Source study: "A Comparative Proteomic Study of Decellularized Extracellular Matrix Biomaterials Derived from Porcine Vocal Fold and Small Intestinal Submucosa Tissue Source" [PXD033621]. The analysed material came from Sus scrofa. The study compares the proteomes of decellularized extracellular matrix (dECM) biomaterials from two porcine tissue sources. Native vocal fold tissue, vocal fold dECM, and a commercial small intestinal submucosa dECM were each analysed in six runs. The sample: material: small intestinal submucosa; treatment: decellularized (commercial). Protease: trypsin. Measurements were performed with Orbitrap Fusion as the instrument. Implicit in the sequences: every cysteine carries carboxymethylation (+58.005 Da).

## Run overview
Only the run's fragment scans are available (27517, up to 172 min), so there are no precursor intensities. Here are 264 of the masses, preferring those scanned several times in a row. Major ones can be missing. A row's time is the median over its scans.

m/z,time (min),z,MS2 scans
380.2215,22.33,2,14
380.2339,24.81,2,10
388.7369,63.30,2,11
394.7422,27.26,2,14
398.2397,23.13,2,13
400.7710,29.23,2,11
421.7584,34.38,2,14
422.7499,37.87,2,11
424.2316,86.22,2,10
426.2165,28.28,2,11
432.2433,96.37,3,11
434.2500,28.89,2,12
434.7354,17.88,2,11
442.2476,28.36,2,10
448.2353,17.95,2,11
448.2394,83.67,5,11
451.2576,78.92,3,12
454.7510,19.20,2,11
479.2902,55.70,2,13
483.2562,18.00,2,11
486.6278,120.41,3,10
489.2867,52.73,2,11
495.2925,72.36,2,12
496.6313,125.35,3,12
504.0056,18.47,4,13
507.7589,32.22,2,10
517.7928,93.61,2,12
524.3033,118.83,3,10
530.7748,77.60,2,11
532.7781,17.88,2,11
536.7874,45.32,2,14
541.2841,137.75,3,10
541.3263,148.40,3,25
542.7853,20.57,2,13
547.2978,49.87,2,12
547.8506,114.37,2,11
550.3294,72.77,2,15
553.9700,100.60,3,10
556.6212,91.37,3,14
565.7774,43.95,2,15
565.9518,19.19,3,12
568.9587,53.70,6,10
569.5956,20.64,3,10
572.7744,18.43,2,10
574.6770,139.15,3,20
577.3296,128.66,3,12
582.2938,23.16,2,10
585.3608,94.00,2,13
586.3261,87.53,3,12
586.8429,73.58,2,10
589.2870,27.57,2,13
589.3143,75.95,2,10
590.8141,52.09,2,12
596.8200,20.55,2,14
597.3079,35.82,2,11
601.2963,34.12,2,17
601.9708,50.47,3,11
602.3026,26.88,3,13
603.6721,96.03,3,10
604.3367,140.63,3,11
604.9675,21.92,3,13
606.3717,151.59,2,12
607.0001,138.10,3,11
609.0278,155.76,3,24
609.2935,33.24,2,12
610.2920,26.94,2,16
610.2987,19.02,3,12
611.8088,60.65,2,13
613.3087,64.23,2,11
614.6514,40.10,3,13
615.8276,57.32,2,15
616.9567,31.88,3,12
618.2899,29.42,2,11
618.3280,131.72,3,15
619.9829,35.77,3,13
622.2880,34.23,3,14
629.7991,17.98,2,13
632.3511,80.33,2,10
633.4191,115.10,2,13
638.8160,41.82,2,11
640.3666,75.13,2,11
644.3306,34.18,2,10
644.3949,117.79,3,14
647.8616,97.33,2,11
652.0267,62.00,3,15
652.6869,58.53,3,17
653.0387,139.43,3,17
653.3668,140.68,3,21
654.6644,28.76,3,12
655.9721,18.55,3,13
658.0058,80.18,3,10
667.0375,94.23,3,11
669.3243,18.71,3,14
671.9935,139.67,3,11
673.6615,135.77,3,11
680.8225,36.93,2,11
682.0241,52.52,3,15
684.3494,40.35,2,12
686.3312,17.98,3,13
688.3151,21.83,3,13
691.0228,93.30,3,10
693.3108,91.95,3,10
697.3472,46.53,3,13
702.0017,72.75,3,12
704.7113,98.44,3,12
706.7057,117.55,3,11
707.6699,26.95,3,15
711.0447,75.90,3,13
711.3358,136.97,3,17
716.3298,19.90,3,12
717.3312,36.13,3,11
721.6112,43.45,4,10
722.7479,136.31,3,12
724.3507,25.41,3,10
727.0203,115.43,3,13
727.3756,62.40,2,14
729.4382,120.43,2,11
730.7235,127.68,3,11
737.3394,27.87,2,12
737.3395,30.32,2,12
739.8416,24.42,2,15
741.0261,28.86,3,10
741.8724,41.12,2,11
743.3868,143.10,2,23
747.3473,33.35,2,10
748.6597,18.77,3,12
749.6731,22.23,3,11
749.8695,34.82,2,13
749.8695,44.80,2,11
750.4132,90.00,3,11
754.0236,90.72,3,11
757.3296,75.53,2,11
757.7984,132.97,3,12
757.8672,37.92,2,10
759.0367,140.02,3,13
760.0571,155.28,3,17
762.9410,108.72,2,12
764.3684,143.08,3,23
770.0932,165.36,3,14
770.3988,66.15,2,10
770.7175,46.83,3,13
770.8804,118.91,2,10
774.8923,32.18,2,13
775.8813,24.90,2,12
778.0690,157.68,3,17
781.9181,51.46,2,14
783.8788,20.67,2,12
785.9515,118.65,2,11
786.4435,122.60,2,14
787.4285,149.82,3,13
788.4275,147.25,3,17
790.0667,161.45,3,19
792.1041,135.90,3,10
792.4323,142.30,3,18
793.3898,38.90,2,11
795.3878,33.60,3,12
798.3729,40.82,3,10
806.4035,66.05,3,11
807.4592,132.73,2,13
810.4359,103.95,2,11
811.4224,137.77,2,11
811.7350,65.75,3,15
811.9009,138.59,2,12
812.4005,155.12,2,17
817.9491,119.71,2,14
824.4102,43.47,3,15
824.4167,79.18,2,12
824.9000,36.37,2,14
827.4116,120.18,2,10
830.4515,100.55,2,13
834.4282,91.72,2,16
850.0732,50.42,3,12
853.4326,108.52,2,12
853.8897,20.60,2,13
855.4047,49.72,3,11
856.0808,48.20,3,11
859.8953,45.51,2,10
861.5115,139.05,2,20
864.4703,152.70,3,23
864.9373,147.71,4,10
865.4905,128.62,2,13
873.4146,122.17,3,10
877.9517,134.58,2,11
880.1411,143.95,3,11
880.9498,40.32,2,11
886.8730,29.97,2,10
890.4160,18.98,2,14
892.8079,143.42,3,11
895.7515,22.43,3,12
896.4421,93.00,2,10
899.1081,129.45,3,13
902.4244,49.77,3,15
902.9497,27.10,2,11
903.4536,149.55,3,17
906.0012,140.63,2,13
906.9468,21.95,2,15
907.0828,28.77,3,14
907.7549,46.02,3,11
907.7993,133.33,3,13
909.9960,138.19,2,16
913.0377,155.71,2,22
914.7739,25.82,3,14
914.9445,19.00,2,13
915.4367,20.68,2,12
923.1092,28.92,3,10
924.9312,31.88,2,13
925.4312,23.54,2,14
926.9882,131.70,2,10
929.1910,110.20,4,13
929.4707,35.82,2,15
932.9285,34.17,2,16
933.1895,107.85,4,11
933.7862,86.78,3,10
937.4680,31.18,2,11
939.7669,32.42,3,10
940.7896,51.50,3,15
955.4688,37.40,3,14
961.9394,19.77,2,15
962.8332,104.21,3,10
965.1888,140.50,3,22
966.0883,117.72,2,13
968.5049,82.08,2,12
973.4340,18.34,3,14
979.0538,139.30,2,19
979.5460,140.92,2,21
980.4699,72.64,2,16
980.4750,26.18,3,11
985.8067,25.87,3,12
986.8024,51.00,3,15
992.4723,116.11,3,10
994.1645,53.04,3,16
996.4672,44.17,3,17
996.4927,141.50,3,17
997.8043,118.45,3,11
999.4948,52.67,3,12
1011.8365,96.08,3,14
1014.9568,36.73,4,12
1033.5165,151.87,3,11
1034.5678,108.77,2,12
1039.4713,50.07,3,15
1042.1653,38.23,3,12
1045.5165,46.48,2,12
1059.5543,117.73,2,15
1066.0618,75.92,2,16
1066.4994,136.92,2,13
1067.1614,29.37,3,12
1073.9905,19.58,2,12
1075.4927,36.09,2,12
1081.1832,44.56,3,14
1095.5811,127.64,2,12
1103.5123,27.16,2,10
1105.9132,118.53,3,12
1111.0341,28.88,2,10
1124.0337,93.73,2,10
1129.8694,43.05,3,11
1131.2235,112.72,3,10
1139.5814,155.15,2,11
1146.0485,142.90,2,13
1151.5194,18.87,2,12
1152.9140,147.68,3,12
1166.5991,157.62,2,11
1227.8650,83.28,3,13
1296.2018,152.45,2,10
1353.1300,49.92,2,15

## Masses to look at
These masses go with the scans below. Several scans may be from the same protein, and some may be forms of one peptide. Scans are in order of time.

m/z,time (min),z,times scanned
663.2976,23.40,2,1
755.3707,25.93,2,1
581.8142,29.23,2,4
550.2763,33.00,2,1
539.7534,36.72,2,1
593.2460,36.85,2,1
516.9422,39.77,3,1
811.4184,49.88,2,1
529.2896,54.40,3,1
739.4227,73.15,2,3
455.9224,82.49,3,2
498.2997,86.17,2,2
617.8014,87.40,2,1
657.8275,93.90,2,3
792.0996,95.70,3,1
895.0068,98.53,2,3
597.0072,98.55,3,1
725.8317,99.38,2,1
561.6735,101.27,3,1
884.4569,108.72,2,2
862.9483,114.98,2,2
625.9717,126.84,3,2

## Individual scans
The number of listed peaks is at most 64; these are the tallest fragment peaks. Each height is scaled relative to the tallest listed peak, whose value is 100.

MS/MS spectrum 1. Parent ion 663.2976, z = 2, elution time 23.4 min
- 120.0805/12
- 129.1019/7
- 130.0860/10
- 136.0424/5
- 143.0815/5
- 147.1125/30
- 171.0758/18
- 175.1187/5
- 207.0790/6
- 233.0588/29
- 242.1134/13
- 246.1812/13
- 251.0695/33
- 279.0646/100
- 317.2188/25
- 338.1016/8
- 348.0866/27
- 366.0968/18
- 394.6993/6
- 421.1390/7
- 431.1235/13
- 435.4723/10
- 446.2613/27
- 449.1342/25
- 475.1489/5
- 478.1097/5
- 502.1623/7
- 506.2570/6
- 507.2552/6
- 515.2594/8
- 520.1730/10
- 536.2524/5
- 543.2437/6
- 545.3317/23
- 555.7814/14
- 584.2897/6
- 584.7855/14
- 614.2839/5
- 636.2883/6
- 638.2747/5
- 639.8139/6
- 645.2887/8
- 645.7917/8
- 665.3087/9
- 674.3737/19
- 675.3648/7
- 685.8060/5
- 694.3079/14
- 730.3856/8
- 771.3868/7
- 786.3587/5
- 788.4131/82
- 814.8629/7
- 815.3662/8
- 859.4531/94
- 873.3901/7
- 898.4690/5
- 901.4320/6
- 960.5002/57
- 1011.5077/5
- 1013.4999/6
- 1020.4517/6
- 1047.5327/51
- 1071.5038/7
Putative peptide: M[Dioxidation]DSTANEVEAVK (0.85); alternatively anything else (0.15)
Source protein: Protein disulfide-isomerase (P4HB, A0A8D1DZH8)
Peak assignments:
* 129.1019 = y1-H2O
* 130.0860 = y1-NH3
* 136.0424 = a1
* 147.1125 = y1
* 246.1812 = y2
* 251.0695 = a2
* 279.0646 = b2
* 317.2188 = y3
* 338.1016 = a3
* 348.0866 = b3-H2O
* 366.0968 = b3
* 446.2613 = y4
* 449.1342 = b4-H2O
* 515.2594 = y10-H2O^2+
* 520.1730 = b5-H2O
* 545.3317 = y5
* 674.3737 = y6
* 771.3868 = y7-NH3
* 788.4131 = y7
* 859.4531 = y8
* 960.5002 = y9
* 1047.5327 = y10

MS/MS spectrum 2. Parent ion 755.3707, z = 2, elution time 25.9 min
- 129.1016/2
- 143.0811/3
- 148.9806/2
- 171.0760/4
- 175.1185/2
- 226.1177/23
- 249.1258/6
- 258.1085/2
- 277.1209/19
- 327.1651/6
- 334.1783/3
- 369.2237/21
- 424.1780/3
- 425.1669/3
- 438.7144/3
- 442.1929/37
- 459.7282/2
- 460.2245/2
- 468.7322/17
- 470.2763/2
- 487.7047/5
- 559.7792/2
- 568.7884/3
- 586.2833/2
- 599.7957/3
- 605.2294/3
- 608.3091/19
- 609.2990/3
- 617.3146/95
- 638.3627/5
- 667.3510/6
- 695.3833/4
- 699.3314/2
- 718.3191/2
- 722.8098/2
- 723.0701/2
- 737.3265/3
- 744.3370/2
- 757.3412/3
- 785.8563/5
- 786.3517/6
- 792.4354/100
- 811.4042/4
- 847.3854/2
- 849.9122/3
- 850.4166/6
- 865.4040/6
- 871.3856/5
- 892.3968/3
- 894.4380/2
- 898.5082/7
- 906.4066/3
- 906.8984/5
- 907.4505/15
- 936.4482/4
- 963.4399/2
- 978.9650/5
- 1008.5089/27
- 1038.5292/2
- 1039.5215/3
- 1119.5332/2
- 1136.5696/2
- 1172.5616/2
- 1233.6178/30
Putative peptide: IM[Dioxidation]PQTDPGPATPPR (0.85); alternatively anything else (0.15)
Source protein: Tenascin-X (A0A8D1Y3U0)
Peak assignments:
* 175.1185 = y1
* 226.1177 = int PQ
* 249.1258 = a2
* 277.1209 = b2
* 327.1651 = int PQT
* 369.2237 = y3
* 442.1929 = int PQTD
* 470.2763 = y4
* 559.7792 = y11-H2O^2+
* 568.7884 = y11^2+
* 608.3091 = y12-H2O^2+
* 617.3146 = y12^2+
* 638.3627 = y6
* 695.3833 = y7
* 792.4354 = y8
* 1008.5089 = y10
* 1119.5332 = y11-NH3
* 1136.5696 = y11
* 1233.6178 = y12

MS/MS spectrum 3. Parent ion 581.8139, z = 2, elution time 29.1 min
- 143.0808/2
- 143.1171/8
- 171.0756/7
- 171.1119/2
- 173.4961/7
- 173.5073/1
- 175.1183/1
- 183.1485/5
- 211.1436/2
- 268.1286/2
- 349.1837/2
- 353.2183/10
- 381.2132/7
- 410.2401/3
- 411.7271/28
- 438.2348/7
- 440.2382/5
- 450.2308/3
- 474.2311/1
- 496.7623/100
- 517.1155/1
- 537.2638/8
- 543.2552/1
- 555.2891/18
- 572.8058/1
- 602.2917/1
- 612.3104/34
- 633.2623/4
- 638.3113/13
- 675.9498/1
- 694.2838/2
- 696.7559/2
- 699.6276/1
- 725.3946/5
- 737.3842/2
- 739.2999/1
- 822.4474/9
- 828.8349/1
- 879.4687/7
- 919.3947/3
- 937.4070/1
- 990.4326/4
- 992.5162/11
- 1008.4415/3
Putative peptide: GP[Oxidation]IGPIGPPGER (0.75); alternatively anything else (0.25)
Source protein: Collectin-12 (COLEC12, A0A4X1VQ56), if the peptide is right
Peak assignments:
* 143.0808 = a2
* 171.0756 = b2
* 175.1183 = y1
* 381.2132 = int P[Oxidation]IGP
* 410.2401 = a5
* 411.7271 = y8^2+
* 438.2348 = b5
* 440.2382 = y9^2+
* 555.2891 = y5
* 572.8058 = p-H2O^2+
* 612.3104 = y6
* 725.3946 = y7
* 822.4474 = y8
* 879.4687 = y9

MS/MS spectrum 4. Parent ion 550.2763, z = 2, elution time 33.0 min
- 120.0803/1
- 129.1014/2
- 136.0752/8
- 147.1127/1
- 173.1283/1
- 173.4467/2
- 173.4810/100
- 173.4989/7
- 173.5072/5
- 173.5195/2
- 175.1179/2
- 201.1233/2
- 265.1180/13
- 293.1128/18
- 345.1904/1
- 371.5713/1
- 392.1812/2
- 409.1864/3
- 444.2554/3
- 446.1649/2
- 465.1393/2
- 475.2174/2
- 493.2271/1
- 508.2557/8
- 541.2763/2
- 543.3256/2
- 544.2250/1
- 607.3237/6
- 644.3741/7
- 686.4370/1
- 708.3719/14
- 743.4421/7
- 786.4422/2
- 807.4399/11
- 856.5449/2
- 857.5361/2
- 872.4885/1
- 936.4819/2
Putative peptide: YEVTVVSM[Oxidation]R (0.99)
Source protein: Tenascin-X (A0A8D1Y3U0)
Peak assignments:
* 136.0752 = imm Y
* 175.1179 = y1
* 265.1180 = a2
* 293.1128 = b2
* 345.1904 = y3-CH4SO
* 392.1812 = b3
* 409.1864 = y3
* 444.2554 = y4-CH4SO
* 475.2174 = b4-H2O
* 493.2271 = b4
* 508.2557 = y4
* 541.2763 = p-H2O^2+
* 543.3256 = y5-CH4SO
* 607.3237 = y5
* 644.3741 = y6-CH4SO
* 708.3719 = y6
* 743.4421 = y7-CH4SO
* 807.4399 = y7
* 872.4885 = y8-CH4SO
* 936.4819 = y8

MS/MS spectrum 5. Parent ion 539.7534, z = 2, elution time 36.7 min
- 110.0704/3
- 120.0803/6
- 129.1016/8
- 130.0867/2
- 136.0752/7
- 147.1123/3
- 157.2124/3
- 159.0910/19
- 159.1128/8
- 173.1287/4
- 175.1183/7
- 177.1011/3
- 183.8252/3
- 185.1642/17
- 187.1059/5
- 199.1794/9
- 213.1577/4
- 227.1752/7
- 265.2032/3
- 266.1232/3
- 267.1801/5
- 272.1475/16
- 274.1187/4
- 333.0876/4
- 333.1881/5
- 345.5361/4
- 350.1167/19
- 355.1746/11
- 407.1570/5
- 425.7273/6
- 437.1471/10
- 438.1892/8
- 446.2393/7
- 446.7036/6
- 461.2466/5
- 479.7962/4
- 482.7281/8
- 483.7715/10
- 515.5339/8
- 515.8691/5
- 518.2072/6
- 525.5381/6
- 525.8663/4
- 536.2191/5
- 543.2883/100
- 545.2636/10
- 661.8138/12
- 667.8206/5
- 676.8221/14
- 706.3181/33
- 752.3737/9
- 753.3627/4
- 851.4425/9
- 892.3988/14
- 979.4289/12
Putative peptide: VSWM[Dioxidation]PPSSR (0.90)
Source protein: Tenascin-X (A0A8D1Y3U0)
Peak assignments:
* 159.0910 = imm W
* 159.1128 = a2
* 175.1183 = y1
* 187.1059 = b2
* 272.1475 = y5^2+
* 274.1187 = int SW
* 350.1167 = int WM[Dioxidation]
* 355.1746 = b3-H2O
* 437.1471 = int SWM[Dioxidation]
* 438.1892 = y7-NH3^2+
* 446.2393 = y4
* 446.7036 = y7^2+
* 518.2072 = b4-H2O
* 536.2191 = b4
* 543.2883 = y5
* 706.3181 = y6
* 892.3988 = y7
* 979.4289 = y8

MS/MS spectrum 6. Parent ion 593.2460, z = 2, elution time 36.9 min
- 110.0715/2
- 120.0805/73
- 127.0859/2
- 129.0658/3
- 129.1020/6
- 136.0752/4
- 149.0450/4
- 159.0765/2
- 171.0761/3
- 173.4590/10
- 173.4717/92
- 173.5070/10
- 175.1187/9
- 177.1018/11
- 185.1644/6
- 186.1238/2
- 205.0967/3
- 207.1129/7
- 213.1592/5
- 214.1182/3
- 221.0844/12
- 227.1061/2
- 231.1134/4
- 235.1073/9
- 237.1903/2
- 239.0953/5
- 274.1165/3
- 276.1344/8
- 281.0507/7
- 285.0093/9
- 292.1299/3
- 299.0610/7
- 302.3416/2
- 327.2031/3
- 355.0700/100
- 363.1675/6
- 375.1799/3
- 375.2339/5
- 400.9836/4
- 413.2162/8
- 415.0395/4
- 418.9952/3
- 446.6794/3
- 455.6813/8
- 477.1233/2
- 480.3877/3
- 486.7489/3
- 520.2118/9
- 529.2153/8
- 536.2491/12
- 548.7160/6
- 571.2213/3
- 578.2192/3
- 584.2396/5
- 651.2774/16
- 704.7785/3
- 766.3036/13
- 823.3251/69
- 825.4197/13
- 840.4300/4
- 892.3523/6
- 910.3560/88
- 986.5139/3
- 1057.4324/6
Putative peptide: AGFSGDDCSLR (0.99)
Source protein: Tenascin-X (A0A8D1Y3U0)
Peak assignments:
* 120.0805 = imm F
* 129.0658 = b2
* 175.1187 = y1
* 177.1018 = int GF-CO
* 205.0967 = int GF
* 207.1129 = int FS-CO
* 235.1073 = int FS
* 274.1165 = int GFS-H2O
* 276.1344 = b3
* 292.1299 = int GFS
* 363.1675 = b4
* 375.2339 = y3
* 446.6794 = y8-H2O^2+
* 455.6813 = y8^2+
* 520.2118 = y9-H2O^2+
* 529.2153 = y9^2+
* 536.2491 = y4
* 548.7160 = y10-H2O^2+
* 584.2396 = p-H2O^2+
* 651.2774 = y5
* 766.3036 = y6
* 823.3251 = y7
* 892.3523 = y8-H2O
* 910.3560 = y8
* 1057.4324 = y9

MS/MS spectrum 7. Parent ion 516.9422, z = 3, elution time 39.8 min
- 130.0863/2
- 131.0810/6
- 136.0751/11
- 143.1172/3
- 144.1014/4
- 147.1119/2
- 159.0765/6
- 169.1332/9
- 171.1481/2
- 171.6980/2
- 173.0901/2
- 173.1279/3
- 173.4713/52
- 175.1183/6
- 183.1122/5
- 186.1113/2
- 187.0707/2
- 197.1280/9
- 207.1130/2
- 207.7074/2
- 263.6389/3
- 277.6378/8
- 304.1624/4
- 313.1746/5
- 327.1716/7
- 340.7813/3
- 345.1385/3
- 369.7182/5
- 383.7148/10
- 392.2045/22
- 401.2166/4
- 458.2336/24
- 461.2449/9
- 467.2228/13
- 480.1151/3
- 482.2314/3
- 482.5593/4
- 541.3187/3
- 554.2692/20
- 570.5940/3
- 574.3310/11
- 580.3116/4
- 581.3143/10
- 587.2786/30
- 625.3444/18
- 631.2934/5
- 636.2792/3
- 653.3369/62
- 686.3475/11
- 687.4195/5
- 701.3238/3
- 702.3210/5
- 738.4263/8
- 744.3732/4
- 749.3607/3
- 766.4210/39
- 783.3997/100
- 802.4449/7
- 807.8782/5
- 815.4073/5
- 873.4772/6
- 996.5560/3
Putative peptide: DGRPQVLPVEGPER (0.99)
Source protein: Tenascin-X (A0A8D1Y3U0)
Peak assignments:
* 169.1332 = int PV-CO
* 175.1183 = y1
* 187.0707 = int EG
* 197.1280 = int PV
* 277.6378 = b5^2+
* 304.1624 = y2
* 327.1716 = b6^2+
* 383.7148 = b7^2+
* 392.2045 = y7^2+
* 401.2166 = y3
* 458.2336 = y4
* 554.2692 = b5
* 587.2786 = y5
* 625.3444 = a6
* 653.3369 = b6
* 686.3475 = y6
* 738.4263 = a7
* 766.4210 = b7
* 783.3997 = y7
Probably mixed in: SAADLISQAR (2+), giving b2 159.0765, b4 345.1385, y4 461.2449, y5 574.3310, y6 687.4195, y7 802.4449, y8 873.4772

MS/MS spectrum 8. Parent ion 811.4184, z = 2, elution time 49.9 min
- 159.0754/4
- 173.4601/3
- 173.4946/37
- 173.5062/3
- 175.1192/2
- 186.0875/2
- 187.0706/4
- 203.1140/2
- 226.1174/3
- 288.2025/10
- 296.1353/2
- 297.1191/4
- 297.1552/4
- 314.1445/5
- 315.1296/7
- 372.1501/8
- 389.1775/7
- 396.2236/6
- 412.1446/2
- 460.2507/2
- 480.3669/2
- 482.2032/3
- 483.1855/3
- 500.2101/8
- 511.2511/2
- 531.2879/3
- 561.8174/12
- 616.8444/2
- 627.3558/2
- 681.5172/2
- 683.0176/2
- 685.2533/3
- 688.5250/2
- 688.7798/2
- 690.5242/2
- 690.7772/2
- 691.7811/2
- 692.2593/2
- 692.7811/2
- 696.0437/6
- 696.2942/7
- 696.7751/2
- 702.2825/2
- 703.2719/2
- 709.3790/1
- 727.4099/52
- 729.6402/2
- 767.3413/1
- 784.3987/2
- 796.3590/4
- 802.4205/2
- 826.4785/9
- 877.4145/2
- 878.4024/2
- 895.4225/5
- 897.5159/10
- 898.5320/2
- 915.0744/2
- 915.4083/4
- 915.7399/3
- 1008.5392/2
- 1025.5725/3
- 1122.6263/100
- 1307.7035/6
Putative peptide: DAQGQPQAVPVAGDLR (0.99)
Source protein: Tenascin-X (A0A8D1Y3U0)
Peak assignments:
* 159.0754 = a2
* 175.1192 = y1
* 186.0875 = int QG
* 187.0706 = b2
* 226.1174 = int QP
* 288.2025 = y2
* 297.1191 = b3-H2O
* 297.1552 = int PQA
* 314.1445 = int QGQ
* 315.1296 = b3
* 372.1501 = b4
* 396.2236 = int PQAV
* 460.2507 = y4
* 482.2032 = b5-H2O
* 483.1855 = b5-NH3
* 500.2101 = b5
* 531.2879 = y5
* 561.8174 = y11^2+
* 616.8444 = y12-H2O^2+
* 709.3790 = y14-H2O^2+
* 727.4099 = y7
* 796.3590 = b8
* 826.4785 = y8
* 877.4145 = b9-H2O
* 878.4024 = b9-NH3
* 895.4225 = b9
* 897.5159 = y9
* 1008.5392 = y10-NH3
* 1025.5725 = y10
* 1122.6263 = y11
* 1307.7035 = y13

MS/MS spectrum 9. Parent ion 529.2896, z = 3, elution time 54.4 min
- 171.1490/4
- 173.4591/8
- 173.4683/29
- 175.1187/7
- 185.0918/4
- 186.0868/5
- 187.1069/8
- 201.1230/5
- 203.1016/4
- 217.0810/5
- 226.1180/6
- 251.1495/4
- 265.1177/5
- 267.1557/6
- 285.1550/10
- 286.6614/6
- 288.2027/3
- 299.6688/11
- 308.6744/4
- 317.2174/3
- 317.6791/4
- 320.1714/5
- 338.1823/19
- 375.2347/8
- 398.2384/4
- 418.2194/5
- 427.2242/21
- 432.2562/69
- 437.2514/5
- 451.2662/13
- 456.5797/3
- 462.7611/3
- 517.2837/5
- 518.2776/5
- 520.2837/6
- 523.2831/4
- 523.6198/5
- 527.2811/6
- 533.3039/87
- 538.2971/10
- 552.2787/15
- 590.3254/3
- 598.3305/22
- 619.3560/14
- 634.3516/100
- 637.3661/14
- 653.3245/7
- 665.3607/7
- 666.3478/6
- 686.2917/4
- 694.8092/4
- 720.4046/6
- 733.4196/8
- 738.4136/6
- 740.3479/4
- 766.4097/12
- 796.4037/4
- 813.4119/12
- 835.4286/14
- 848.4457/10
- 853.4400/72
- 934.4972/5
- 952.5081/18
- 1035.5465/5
Putative peptide: LSHLSVTDVTTGSLR (0.99)
Source protein: Tenascin-X (A0A8D1Y3U0)
Peak assignments:
* 175.1187 = y1
* 185.0918 = int TT-H2O
* 187.1069 = int SV
* 201.1230 = b2
* 203.1016 = int TT
* 217.0810 = int TD
* 251.1495 = int HL
* 267.1557 = y5^2+
* 288.2027 = y2
* 308.6744 = y6-H2O^2+
* 317.6791 = y6^2+
* 320.1714 = b3-H2O
* 338.1823 = b3
* 375.2347 = y3
* 418.2194 = b8-H2O^2+
* 427.2242 = b8^2+
* 432.2562 = y4
* 437.2514 = int HLSV
* 451.2662 = b4
* 518.2776 = b10-H2O^2+
* 520.2837 = b5-H2O
* 523.2831 = p-H2O^3+
* 523.6198 = p-H2O^3+ isotope
* 527.2811 = b10^2+
* 533.3039 = y5
* 538.2971 = b5
* 619.3560 = b6-H2O
* 634.3516 = y6
* 637.3661 = b6
* 720.4046 = b7-H2O
* 733.4196 = y7
* 738.4136 = b7
* 835.4286 = b8-H2O
* 848.4457 = y8
* 853.4400 = b8
* 934.4972 = b9-H2O
* 952.5081 = b9
* 1035.5465 = b10-H2O

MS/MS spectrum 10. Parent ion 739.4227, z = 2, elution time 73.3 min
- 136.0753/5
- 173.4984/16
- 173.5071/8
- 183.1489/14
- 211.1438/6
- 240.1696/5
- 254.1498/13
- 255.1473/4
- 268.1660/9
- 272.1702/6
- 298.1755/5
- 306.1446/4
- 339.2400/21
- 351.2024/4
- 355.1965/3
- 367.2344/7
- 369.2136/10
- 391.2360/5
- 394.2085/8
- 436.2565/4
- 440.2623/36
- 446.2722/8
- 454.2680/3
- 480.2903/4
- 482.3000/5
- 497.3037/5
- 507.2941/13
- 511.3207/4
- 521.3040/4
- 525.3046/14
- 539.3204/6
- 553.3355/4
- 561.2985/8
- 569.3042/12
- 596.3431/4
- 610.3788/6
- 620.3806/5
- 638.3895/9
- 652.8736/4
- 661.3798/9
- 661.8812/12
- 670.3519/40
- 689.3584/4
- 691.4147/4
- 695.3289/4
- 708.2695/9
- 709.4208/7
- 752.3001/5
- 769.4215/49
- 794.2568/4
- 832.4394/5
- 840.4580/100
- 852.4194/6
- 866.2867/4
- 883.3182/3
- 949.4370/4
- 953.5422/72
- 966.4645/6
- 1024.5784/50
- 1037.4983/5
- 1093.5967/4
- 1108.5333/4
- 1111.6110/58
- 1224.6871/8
Putative peptide: VGPLSAIAVTEPAPR (0.99)
Source protein: Tenascin-X (A0A8D1Y3U0)
Peak assignments:
* 183.1489 = int PL-CO
* 211.1438 = int PL
* 254.1498 = b3
* 255.1473 = y2-NH3
* 268.1660 = int GPL
* 272.1702 = y2
* 298.1755 = int PLS
* 339.2400 = a4
* 355.1965 = int GPLS
* 367.2344 = b4
* 369.2136 = int PLSA
* 436.2565 = b5-H2O
* 440.2623 = y4
* 454.2680 = b5
* 482.3000 = int PLSAI
* 507.2941 = b6-H2O
* 525.3046 = b6
* 553.3355 = int PLSAIA
* 569.3042 = y5
* 620.3806 = b7-H2O
* 638.3895 = b7
* 661.3798 = y13^2+
* 661.8812 = y13^2+ isotope
* 670.3519 = y6
* 691.4147 = b8-H2O
* 709.4208 = b8
* 769.4215 = y7
* 840.4580 = y8
* 953.5422 = y9
* 1024.5784 = y10
* 1093.5967 = y11-H2O
* 1111.6110 = y11
* 1224.6871 = y12

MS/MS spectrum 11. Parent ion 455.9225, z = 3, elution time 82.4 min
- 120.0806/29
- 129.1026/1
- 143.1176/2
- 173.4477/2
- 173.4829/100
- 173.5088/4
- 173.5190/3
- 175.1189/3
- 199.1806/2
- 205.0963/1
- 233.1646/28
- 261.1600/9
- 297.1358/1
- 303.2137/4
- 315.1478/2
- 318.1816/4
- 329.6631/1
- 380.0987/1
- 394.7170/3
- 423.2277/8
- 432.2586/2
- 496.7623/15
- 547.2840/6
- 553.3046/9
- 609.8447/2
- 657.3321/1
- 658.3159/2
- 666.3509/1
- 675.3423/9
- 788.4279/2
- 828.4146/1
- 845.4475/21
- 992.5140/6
Putative peptide: FLLFGLQDEKR (0.99)
Source protein: Tenascin-X (A0A8D1Y3U0)
Peak assignments:
* 120.0806 = imm F
* 175.1189 = y1
* 205.0963 = int FG
* 233.1646 = a2
* 261.1600 = b2
* 303.2137 = y2
* 318.1816 = int LFG
* 329.6631 = y5-NH3^2+
* 394.7170 = y6^2+
* 423.2277 = y7^2+
* 432.2586 = y3
* 496.7623 = y8^2+
* 547.2840 = y4
* 553.3046 = y9^2+
* 609.8447 = y10^2+
* 657.3321 = y5-H2O
* 658.3159 = y5-NH3
* 675.3423 = y5
* 788.4279 = y6
* 828.4146 = y7-NH3
* 845.4475 = y7
* 992.5140 = y8

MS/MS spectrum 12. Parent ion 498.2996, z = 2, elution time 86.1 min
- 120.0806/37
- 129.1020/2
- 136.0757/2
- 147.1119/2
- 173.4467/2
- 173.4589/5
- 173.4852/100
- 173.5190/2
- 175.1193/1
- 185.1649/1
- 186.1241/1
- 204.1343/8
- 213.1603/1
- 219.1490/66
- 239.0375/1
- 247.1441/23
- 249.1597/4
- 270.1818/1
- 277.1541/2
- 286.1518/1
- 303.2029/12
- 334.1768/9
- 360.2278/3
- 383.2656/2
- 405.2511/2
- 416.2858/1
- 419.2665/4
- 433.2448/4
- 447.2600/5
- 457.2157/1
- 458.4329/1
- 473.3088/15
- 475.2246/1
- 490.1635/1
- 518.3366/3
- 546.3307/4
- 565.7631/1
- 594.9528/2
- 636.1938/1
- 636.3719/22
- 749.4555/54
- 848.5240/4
Putative peptide: FVLYGLVGK (0.99)
Source protein: Tenascin-X (A0A8D1Y3U0)
Peak assignments:
* 120.0806 = imm F
* 129.1020 = y1-H2O
* 136.0757 = imm Y
* 147.1119 = y1
* 185.1649 = int VL-CO
* 186.1241 = y2-H2O
* 204.1343 = y2
* 213.1603 = int VL
* 219.1490 = a2
* 247.1441 = b2
* 249.1597 = int LY-CO
* 270.1818 = int GLV
* 277.1541 = int LY
* 303.2029 = y3
* 334.1768 = int LYG
* 360.2278 = b3
* 416.2858 = y4
* 433.2448 = int VLYG
* 447.2600 = int LYGL
* 473.3088 = y5
* 636.3719 = y6
* 749.4555 = y7
* 848.5240 = y8

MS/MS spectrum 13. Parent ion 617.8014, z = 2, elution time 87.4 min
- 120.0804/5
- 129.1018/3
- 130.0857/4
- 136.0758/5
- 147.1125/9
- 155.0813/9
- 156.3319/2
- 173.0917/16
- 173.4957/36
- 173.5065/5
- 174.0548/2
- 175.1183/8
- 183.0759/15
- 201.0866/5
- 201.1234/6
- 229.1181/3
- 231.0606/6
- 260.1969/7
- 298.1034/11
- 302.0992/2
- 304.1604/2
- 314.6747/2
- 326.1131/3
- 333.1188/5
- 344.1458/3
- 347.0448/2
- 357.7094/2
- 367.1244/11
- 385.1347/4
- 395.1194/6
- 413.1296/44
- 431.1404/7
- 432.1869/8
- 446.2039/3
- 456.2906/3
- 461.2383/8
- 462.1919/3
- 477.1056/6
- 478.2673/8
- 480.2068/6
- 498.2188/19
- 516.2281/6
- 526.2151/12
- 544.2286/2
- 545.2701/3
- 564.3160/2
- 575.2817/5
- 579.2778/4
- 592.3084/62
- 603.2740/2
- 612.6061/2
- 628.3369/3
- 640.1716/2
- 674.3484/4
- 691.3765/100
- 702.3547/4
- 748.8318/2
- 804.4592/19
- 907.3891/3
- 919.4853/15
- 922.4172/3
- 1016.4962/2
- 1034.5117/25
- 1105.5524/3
Putative peptide: EADDIVNW[Dioxidation]LK (0.90)
Source protein: Protein disulfide-isomerase (P4HB, A0A8D1DZH8)
Peak assignments:
* 129.1018 = y1-H2O
* 130.0857 = y1-NH3
* 147.1125 = y1
* 173.0917 = a2
* 183.0759 = b2-H2O
* 201.0866 = b2
* 201.1234 = int DI-CO
* 229.1181 = int DI
* 231.0606 = int DD
* 260.1969 = y2
* 298.1034 = b3-H2O
* 302.0992 = int ADD
* 333.1188 = int NW[Dioxidation]
* 344.1458 = int DDI
* 413.1296 = b4-H2O
* 431.1404 = b4
* 432.1869 = int VNW[Dioxidation]
* 446.2039 = int NW[Dioxidation]L
* 461.2383 = y3-NH3
* 478.2673 = y3
* 516.2281 = a5
* 526.2151 = b5-H2O
* 544.2286 = b5
* 545.2701 = int IVNW[Dioxidation]
* 575.2817 = y4-NH3
* 592.3084 = y4
* 674.3484 = y5-NH3
* 691.3765 = y5
* 804.4592 = y6
* 919.4853 = y7
* 1016.4962 = y8-H2O
* 1034.5117 = y8
* 1105.5524 = y9

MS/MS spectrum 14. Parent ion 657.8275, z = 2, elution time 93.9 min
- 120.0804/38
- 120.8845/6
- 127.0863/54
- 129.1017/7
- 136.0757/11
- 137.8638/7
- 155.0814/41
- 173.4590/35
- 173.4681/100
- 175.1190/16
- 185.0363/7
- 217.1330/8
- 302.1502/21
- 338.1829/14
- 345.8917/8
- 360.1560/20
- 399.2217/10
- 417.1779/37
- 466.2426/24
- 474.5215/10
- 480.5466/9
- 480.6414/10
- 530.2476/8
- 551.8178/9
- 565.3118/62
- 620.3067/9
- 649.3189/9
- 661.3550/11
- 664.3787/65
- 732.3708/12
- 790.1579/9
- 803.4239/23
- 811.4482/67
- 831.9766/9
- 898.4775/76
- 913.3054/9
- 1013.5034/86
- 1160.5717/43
Putative peptide: GPFDSFVVQYR (0.99)
Source protein: Tenascin-X (A0A8D1Y3U0)
Peak assignments:
* 120.0804 = imm F
* 127.0863 = a2
* 136.0757 = imm Y
* 155.0814 = b2
* 175.1190 = y1
* 302.1502 = b3
* 338.1829 = y2
* 360.1560 = int PFD
* 417.1779 = b4
* 466.2426 = y3
* 565.3118 = y4
* 620.3067 = y10-H2O^2+
* 649.3189 = p-NH3^2+
* 664.3787 = y5
* 811.4482 = y6
* 898.4775 = y7
* 1013.5034 = y8
* 1160.5717 = y9

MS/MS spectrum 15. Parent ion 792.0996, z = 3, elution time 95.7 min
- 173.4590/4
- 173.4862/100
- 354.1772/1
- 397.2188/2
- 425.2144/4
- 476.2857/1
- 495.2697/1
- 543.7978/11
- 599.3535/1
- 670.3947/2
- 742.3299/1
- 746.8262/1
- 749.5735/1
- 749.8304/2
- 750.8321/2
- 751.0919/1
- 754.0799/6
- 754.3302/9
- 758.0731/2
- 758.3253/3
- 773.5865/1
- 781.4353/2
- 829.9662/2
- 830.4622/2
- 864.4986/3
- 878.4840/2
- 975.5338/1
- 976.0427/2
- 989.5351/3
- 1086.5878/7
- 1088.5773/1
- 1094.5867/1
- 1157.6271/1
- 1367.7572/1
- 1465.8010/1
Putative peptide: GGAPAAPPPPPPPLAPPLIM[Dioxidation]ENLK (0.35); alternatively anything else (0.65)
Source protein: Leiomodin-1 (A0A8D0QU34), if the peptide is right
Peak assignments:
* 354.1772 = b5
* 397.2188 = a6
* 425.2144 = b6
* 495.2697 = y8^2+
* 543.7978 = y9^2+
* 754.0799 = y22^3+
* 781.4353 = y14^2+
* 829.9662 = y15^2+
* 830.4622 = y15^2+ isotope
* 878.4840 = y16^2+
* 975.5338 = y18^2+
* 976.0427 = y18^2+ isotope
* 989.5351 = y8
* 1086.5878 = y9
* 1157.6271 = y10
* 1367.7572 = y12

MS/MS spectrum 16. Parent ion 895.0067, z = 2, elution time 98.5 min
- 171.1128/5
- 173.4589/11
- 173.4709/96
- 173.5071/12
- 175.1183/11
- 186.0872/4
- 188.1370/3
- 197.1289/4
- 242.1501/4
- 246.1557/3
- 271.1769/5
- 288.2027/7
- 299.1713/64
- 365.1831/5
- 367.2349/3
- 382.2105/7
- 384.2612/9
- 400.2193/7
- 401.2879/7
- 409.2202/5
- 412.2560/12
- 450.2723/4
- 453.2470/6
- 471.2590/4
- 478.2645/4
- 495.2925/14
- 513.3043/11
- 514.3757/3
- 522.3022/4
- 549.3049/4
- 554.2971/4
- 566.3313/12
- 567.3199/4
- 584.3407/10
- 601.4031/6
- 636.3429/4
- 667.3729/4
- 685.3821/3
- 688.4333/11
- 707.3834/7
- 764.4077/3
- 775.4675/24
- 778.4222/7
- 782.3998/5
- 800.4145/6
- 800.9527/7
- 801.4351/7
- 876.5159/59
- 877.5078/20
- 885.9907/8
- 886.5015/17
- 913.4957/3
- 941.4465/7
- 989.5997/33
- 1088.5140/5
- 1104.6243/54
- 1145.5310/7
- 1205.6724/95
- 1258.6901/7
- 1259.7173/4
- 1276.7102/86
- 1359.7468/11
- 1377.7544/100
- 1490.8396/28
Putative peptide: LGQLTATDITSSSLLLR (0.99)
Source protein: Tenascin-X (A0A8D1Y3U0)
Peak assignments:
* 171.1128 = b2
* 175.1183 = y1
* 186.0872 = int GQ
* 242.1501 = int QL
* 271.1769 = a3
* 288.2027 = y2
* 299.1713 = b3
* 384.2612 = y3-NH3
* 400.2193 = int GQLT
* 401.2879 = y3
* 412.2560 = b4
* 495.2925 = b5-H2O
* 513.3043 = b5
* 514.3757 = y4
* 566.3313 = b6-H2O
* 584.3407 = b6
* 601.4031 = y5
* 667.3729 = b7-H2O
* 685.3821 = b7
* 688.4333 = y6
* 775.4675 = y7
* 782.3998 = b8-H2O
* 800.4145 = b8
* 800.9527 = y15-H2O^2+
* 801.4351 = y15-NH3^2+
* 876.5159 = y8
* 886.5015 = p-NH3^2+
* 913.4957 = b9
* 989.5997 = y9
* 1104.6243 = y10
* 1205.6724 = y11
* 1258.6901 = y12-H2O
* 1276.7102 = y12
* 1359.7468 = y13-H2O
* 1377.7544 = y13
* 1490.8396 = y14

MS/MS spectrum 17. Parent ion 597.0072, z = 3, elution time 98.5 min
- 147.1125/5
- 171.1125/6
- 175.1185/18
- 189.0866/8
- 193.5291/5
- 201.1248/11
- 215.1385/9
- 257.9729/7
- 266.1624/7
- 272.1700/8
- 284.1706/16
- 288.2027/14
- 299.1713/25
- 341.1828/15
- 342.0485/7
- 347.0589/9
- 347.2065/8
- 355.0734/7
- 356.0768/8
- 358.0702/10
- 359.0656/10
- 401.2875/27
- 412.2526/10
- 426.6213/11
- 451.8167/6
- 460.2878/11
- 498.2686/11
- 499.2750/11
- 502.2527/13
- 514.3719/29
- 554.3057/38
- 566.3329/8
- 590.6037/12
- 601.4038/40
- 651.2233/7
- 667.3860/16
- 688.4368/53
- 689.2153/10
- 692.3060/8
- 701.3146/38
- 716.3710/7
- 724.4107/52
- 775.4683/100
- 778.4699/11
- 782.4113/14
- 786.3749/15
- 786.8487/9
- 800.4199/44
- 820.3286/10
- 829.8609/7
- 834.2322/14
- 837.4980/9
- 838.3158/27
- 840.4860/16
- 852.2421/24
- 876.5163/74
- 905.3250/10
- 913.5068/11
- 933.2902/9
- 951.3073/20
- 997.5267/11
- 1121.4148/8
The same neutral mass as scan 16, at another charge and at about the same time. Recurring here: that scan's y1, y2, y3, y4, y5, y6, y7 and y8.
Putative peptide: LGQLTATDITSSSLLLR (0.99)
Source protein: Tenascin-X (A0A8D1Y3U0)
Peak assignments:
* 171.1125 = b2
* 175.1185 = y1
* 189.0866 = int TS
* 201.1248 = int SL
* 215.1385 = int LT
* 288.2027 = y2
* 299.1713 = b3
* 401.2875 = y3
* 412.2526 = b4
* 514.3719 = y4
* 566.3329 = b6-H2O
* 601.4038 = y5
* 688.4368 = y6
* 775.4683 = y7
* 782.4113 = b8-H2O
* 800.4199 = b8
* 876.5163 = y8
* 913.5068 = b9
* 997.5267 = b10-NH3

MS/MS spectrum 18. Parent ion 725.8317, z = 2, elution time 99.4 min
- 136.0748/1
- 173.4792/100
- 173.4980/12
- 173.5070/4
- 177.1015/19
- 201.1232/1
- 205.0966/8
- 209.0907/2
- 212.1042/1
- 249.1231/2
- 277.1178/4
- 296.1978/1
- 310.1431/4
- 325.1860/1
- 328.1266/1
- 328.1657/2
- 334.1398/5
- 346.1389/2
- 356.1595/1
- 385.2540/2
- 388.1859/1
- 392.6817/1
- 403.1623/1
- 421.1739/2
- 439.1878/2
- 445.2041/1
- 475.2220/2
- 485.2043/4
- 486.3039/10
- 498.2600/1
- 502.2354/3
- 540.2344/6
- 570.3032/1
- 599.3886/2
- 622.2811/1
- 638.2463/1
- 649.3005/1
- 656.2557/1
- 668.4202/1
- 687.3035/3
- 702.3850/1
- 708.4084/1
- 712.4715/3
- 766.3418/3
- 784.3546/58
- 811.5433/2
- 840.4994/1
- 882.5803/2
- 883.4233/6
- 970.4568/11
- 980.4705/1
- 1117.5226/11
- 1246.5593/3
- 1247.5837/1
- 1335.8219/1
Putative peptide: GFEFSVPFTEM[Dioxidation]K (0.90)
Source protein: Tenascin-X (A0A8D1Y3U0)
Peak assignments:
* 177.1015 = a2
* 205.0966 = b2
* 249.1231 = int FT
* 277.1178 = int FE
* 310.1431 = y2
* 334.1398 = b3
* 392.6817 = y6^2+
* 421.1739 = y3-H2O
* 439.1878 = y3
* 475.2220 = int PFTE
* 540.2344 = y4
* 638.2463 = int PFTEM[Dioxidation]
* 649.3005 = b6-H2O
* 687.3035 = y5
* 766.3418 = y6-H2O
* 784.3546 = y6
* 883.4233 = y7
* 970.4568 = y8
* 1117.5226 = y9
* 1246.5593 = y10

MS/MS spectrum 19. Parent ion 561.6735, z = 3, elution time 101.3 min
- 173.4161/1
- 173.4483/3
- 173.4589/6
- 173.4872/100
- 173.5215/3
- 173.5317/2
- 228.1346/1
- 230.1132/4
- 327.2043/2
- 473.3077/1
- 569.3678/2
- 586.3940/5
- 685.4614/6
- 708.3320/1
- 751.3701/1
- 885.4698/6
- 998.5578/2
Putative peptide: KLDVLSNDLVINVLK (0.90)
Source protein: Fructose-1,6-bisphosphatase 1 (FBP1, P00636)
Peak assignments:
* 473.3077 = y4
* 569.3678 = b5
* 586.3940 = y5
* 685.4614 = y6
* 885.4698 = b8
* 998.5578 = b9

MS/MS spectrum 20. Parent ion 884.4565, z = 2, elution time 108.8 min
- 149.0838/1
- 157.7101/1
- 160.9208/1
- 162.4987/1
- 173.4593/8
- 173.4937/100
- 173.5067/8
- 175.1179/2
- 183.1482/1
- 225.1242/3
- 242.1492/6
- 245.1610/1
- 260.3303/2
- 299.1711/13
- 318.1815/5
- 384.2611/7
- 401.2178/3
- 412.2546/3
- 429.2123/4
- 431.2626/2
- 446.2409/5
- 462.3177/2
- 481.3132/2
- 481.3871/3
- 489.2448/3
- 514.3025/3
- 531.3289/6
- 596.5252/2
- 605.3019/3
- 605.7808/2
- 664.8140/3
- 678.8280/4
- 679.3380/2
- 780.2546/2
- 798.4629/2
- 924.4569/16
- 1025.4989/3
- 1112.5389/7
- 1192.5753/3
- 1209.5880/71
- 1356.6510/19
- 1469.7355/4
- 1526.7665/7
Putative peptide: LQGLFPSTPYSAW[Dioxidation]LR (0.85); alternatively anything else (0.15)
Source protein: Tenascin-X (A0A8D1Y3U0)
Peak assignments:
* 175.1179 = y1
* 225.1242 = b2-NH3
* 242.1492 = b2
* 299.1711 = b3
* 318.1815 = int GLF
* 384.2611 = a4
* 412.2546 = b4
* 446.2409 = int QGLF
* 489.2448 = y3-NH3
* 605.3019 = y10^2+
* 678.8280 = y11^2+
* 924.4569 = y7
* 1025.4989 = y8
* 1112.5389 = y9
* 1192.5753 = y10-NH3
* 1209.5880 = y10
* 1356.6510 = y11
* 1469.7355 = y12
* 1526.7665 = y13

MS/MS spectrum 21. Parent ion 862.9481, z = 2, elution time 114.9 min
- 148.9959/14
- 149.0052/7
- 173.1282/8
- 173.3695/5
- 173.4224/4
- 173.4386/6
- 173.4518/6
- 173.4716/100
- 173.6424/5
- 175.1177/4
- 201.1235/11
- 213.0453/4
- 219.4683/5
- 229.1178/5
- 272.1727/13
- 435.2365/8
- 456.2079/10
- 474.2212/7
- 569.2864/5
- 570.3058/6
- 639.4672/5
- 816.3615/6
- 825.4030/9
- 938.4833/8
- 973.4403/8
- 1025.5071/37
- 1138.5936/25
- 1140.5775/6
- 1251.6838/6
Putative peptide: SLSDALISLQM[Dioxidation]VYPR (0.85); alternatively anything else (0.15)
Source protein: Nck-associated protein 1 (NCKAP1, A0A8D1MVJ5)
Peak assignments:
* 173.1282 = a2
* 175.1177 = y1
* 201.1235 = b2
* 272.1727 = y2
* 435.2365 = y3
* 456.2079 = b5-H2O
* 474.2212 = b5
* 569.2864 = b6-H2O
* 825.4030 = y6
* 938.4833 = y7
* 1025.5071 = y8
* 1138.5936 = y9
* 1251.6838 = y10

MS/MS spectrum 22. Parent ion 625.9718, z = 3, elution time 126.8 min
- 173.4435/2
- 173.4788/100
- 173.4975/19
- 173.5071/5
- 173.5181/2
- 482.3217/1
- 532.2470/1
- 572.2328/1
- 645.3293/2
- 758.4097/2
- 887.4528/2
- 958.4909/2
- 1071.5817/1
Putative peptide: TP[Oxidation]M[Oxidation]GLLLEALGQEQEAGS (0.35); alternatively anything else (0.65)
Source protein: PRA1 family protein (PRAF2, A0A4X1T6F4), if the peptide is right
Peak assignments:
* 532.2470 = b5
* 645.3293 = b6
* 758.4097 = b7
* 887.4528 = b8
* 958.4909 = b9
* 1071.5817 = b10

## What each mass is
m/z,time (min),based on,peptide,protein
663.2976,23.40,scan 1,M[Dioxidation]DSTANEVEAVK,P4HB
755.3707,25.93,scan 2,IM[Dioxidation]PQTDPGPATPPR,Tenascin-X (A0A8D1Y3U0)
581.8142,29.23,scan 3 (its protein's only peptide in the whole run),GP[Oxidation]IGPIGPPGER (uncertain),"COLEC12, if the peptide is right (rests on one peptide)"
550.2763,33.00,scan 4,YEVTVVSM[Oxidation]R,Tenascin-X (A0A8D1Y3U0)
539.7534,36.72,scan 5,VSWM[Dioxidation]PPSSR,Tenascin-X (A0A8D1Y3U0)
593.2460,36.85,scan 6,AGFSGDDCSLR,Tenascin-X (A0A8D1Y3U0)
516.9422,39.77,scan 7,DGRPQVLPVEGPER,Tenascin-X (A0A8D1Y3U0)
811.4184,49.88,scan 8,DAQGQPQAVPVAGDLR,Tenascin-X (A0A8D1Y3U0)
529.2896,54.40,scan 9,LSHLSVTDVTTGSLR,Tenascin-X (A0A8D1Y3U0)
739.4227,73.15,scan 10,VGPLSAIAVTEPAPR,Tenascin-X (A0A8D1Y3U0)
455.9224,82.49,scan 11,FLLFGLQDEKR,Tenascin-X (A0A8D1Y3U0)
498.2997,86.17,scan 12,FVLYGLVGK,Tenascin-X (A0A8D1Y3U0)
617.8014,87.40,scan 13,EADDIVNW[Dioxidation]LK,P4HB
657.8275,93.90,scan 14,GPFDSFVVQYR,Tenascin-X (A0A8D1Y3U0)
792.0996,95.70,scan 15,GGAPAAPPPPPPPLAPPLIM[Dioxidation]ENLK (only a guess),"Leiomodin-1 (A0A8D0QU34), if the peptide is right"
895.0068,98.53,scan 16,LGQLTATDITSSSLLLR,Tenascin-X (A0A8D1Y3U0)
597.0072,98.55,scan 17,LGQLTATDITSSSLLLR,Tenascin-X (A0A8D1Y3U0)
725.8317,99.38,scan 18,GFEFSVPFTEM[Dioxidation]K,Tenascin-X (A0A8D1Y3U0)
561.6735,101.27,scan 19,KLDVLSNDLVINVLK,FBP1
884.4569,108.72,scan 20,LQGLFPSTPYSAW[Dioxidation]LR,Tenascin-X (A0A8D1Y3U0)
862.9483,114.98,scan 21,SLSDALISLQM[Dioxidation]VYPR,NCKAP1
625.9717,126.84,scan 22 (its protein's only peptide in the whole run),TP[Oxidation]M[Oxidation]GLLLEALGQEQEAGS (only a guess),"PRAF2, if the peptide is right (rests on one peptide)"

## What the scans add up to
- Scans 1 and 13: 2 peptides of Protein disulfide-isomerase (P4HB, A0A8D1DZH8). These scans cover residues 121-130 and 425-436 of its 623 residues.
- Scans 2, 4, 5, 6, 7, 8, 9, 10, 11, 12, 14, 16, 17, 18 and 20: 14 peptides of Tenascin-X (A0A8D1Y3U0). These scans cover residues 230-240, 1312-1328, 1374-1382, 1394-1407, 1443-1456, 2215-2229, 3128-3143, 3158-3168, 3306-3316, 3491-3505, 3607-3615, 3654-3662, 3821-3835 and 4053-4064 of its 4077 residues.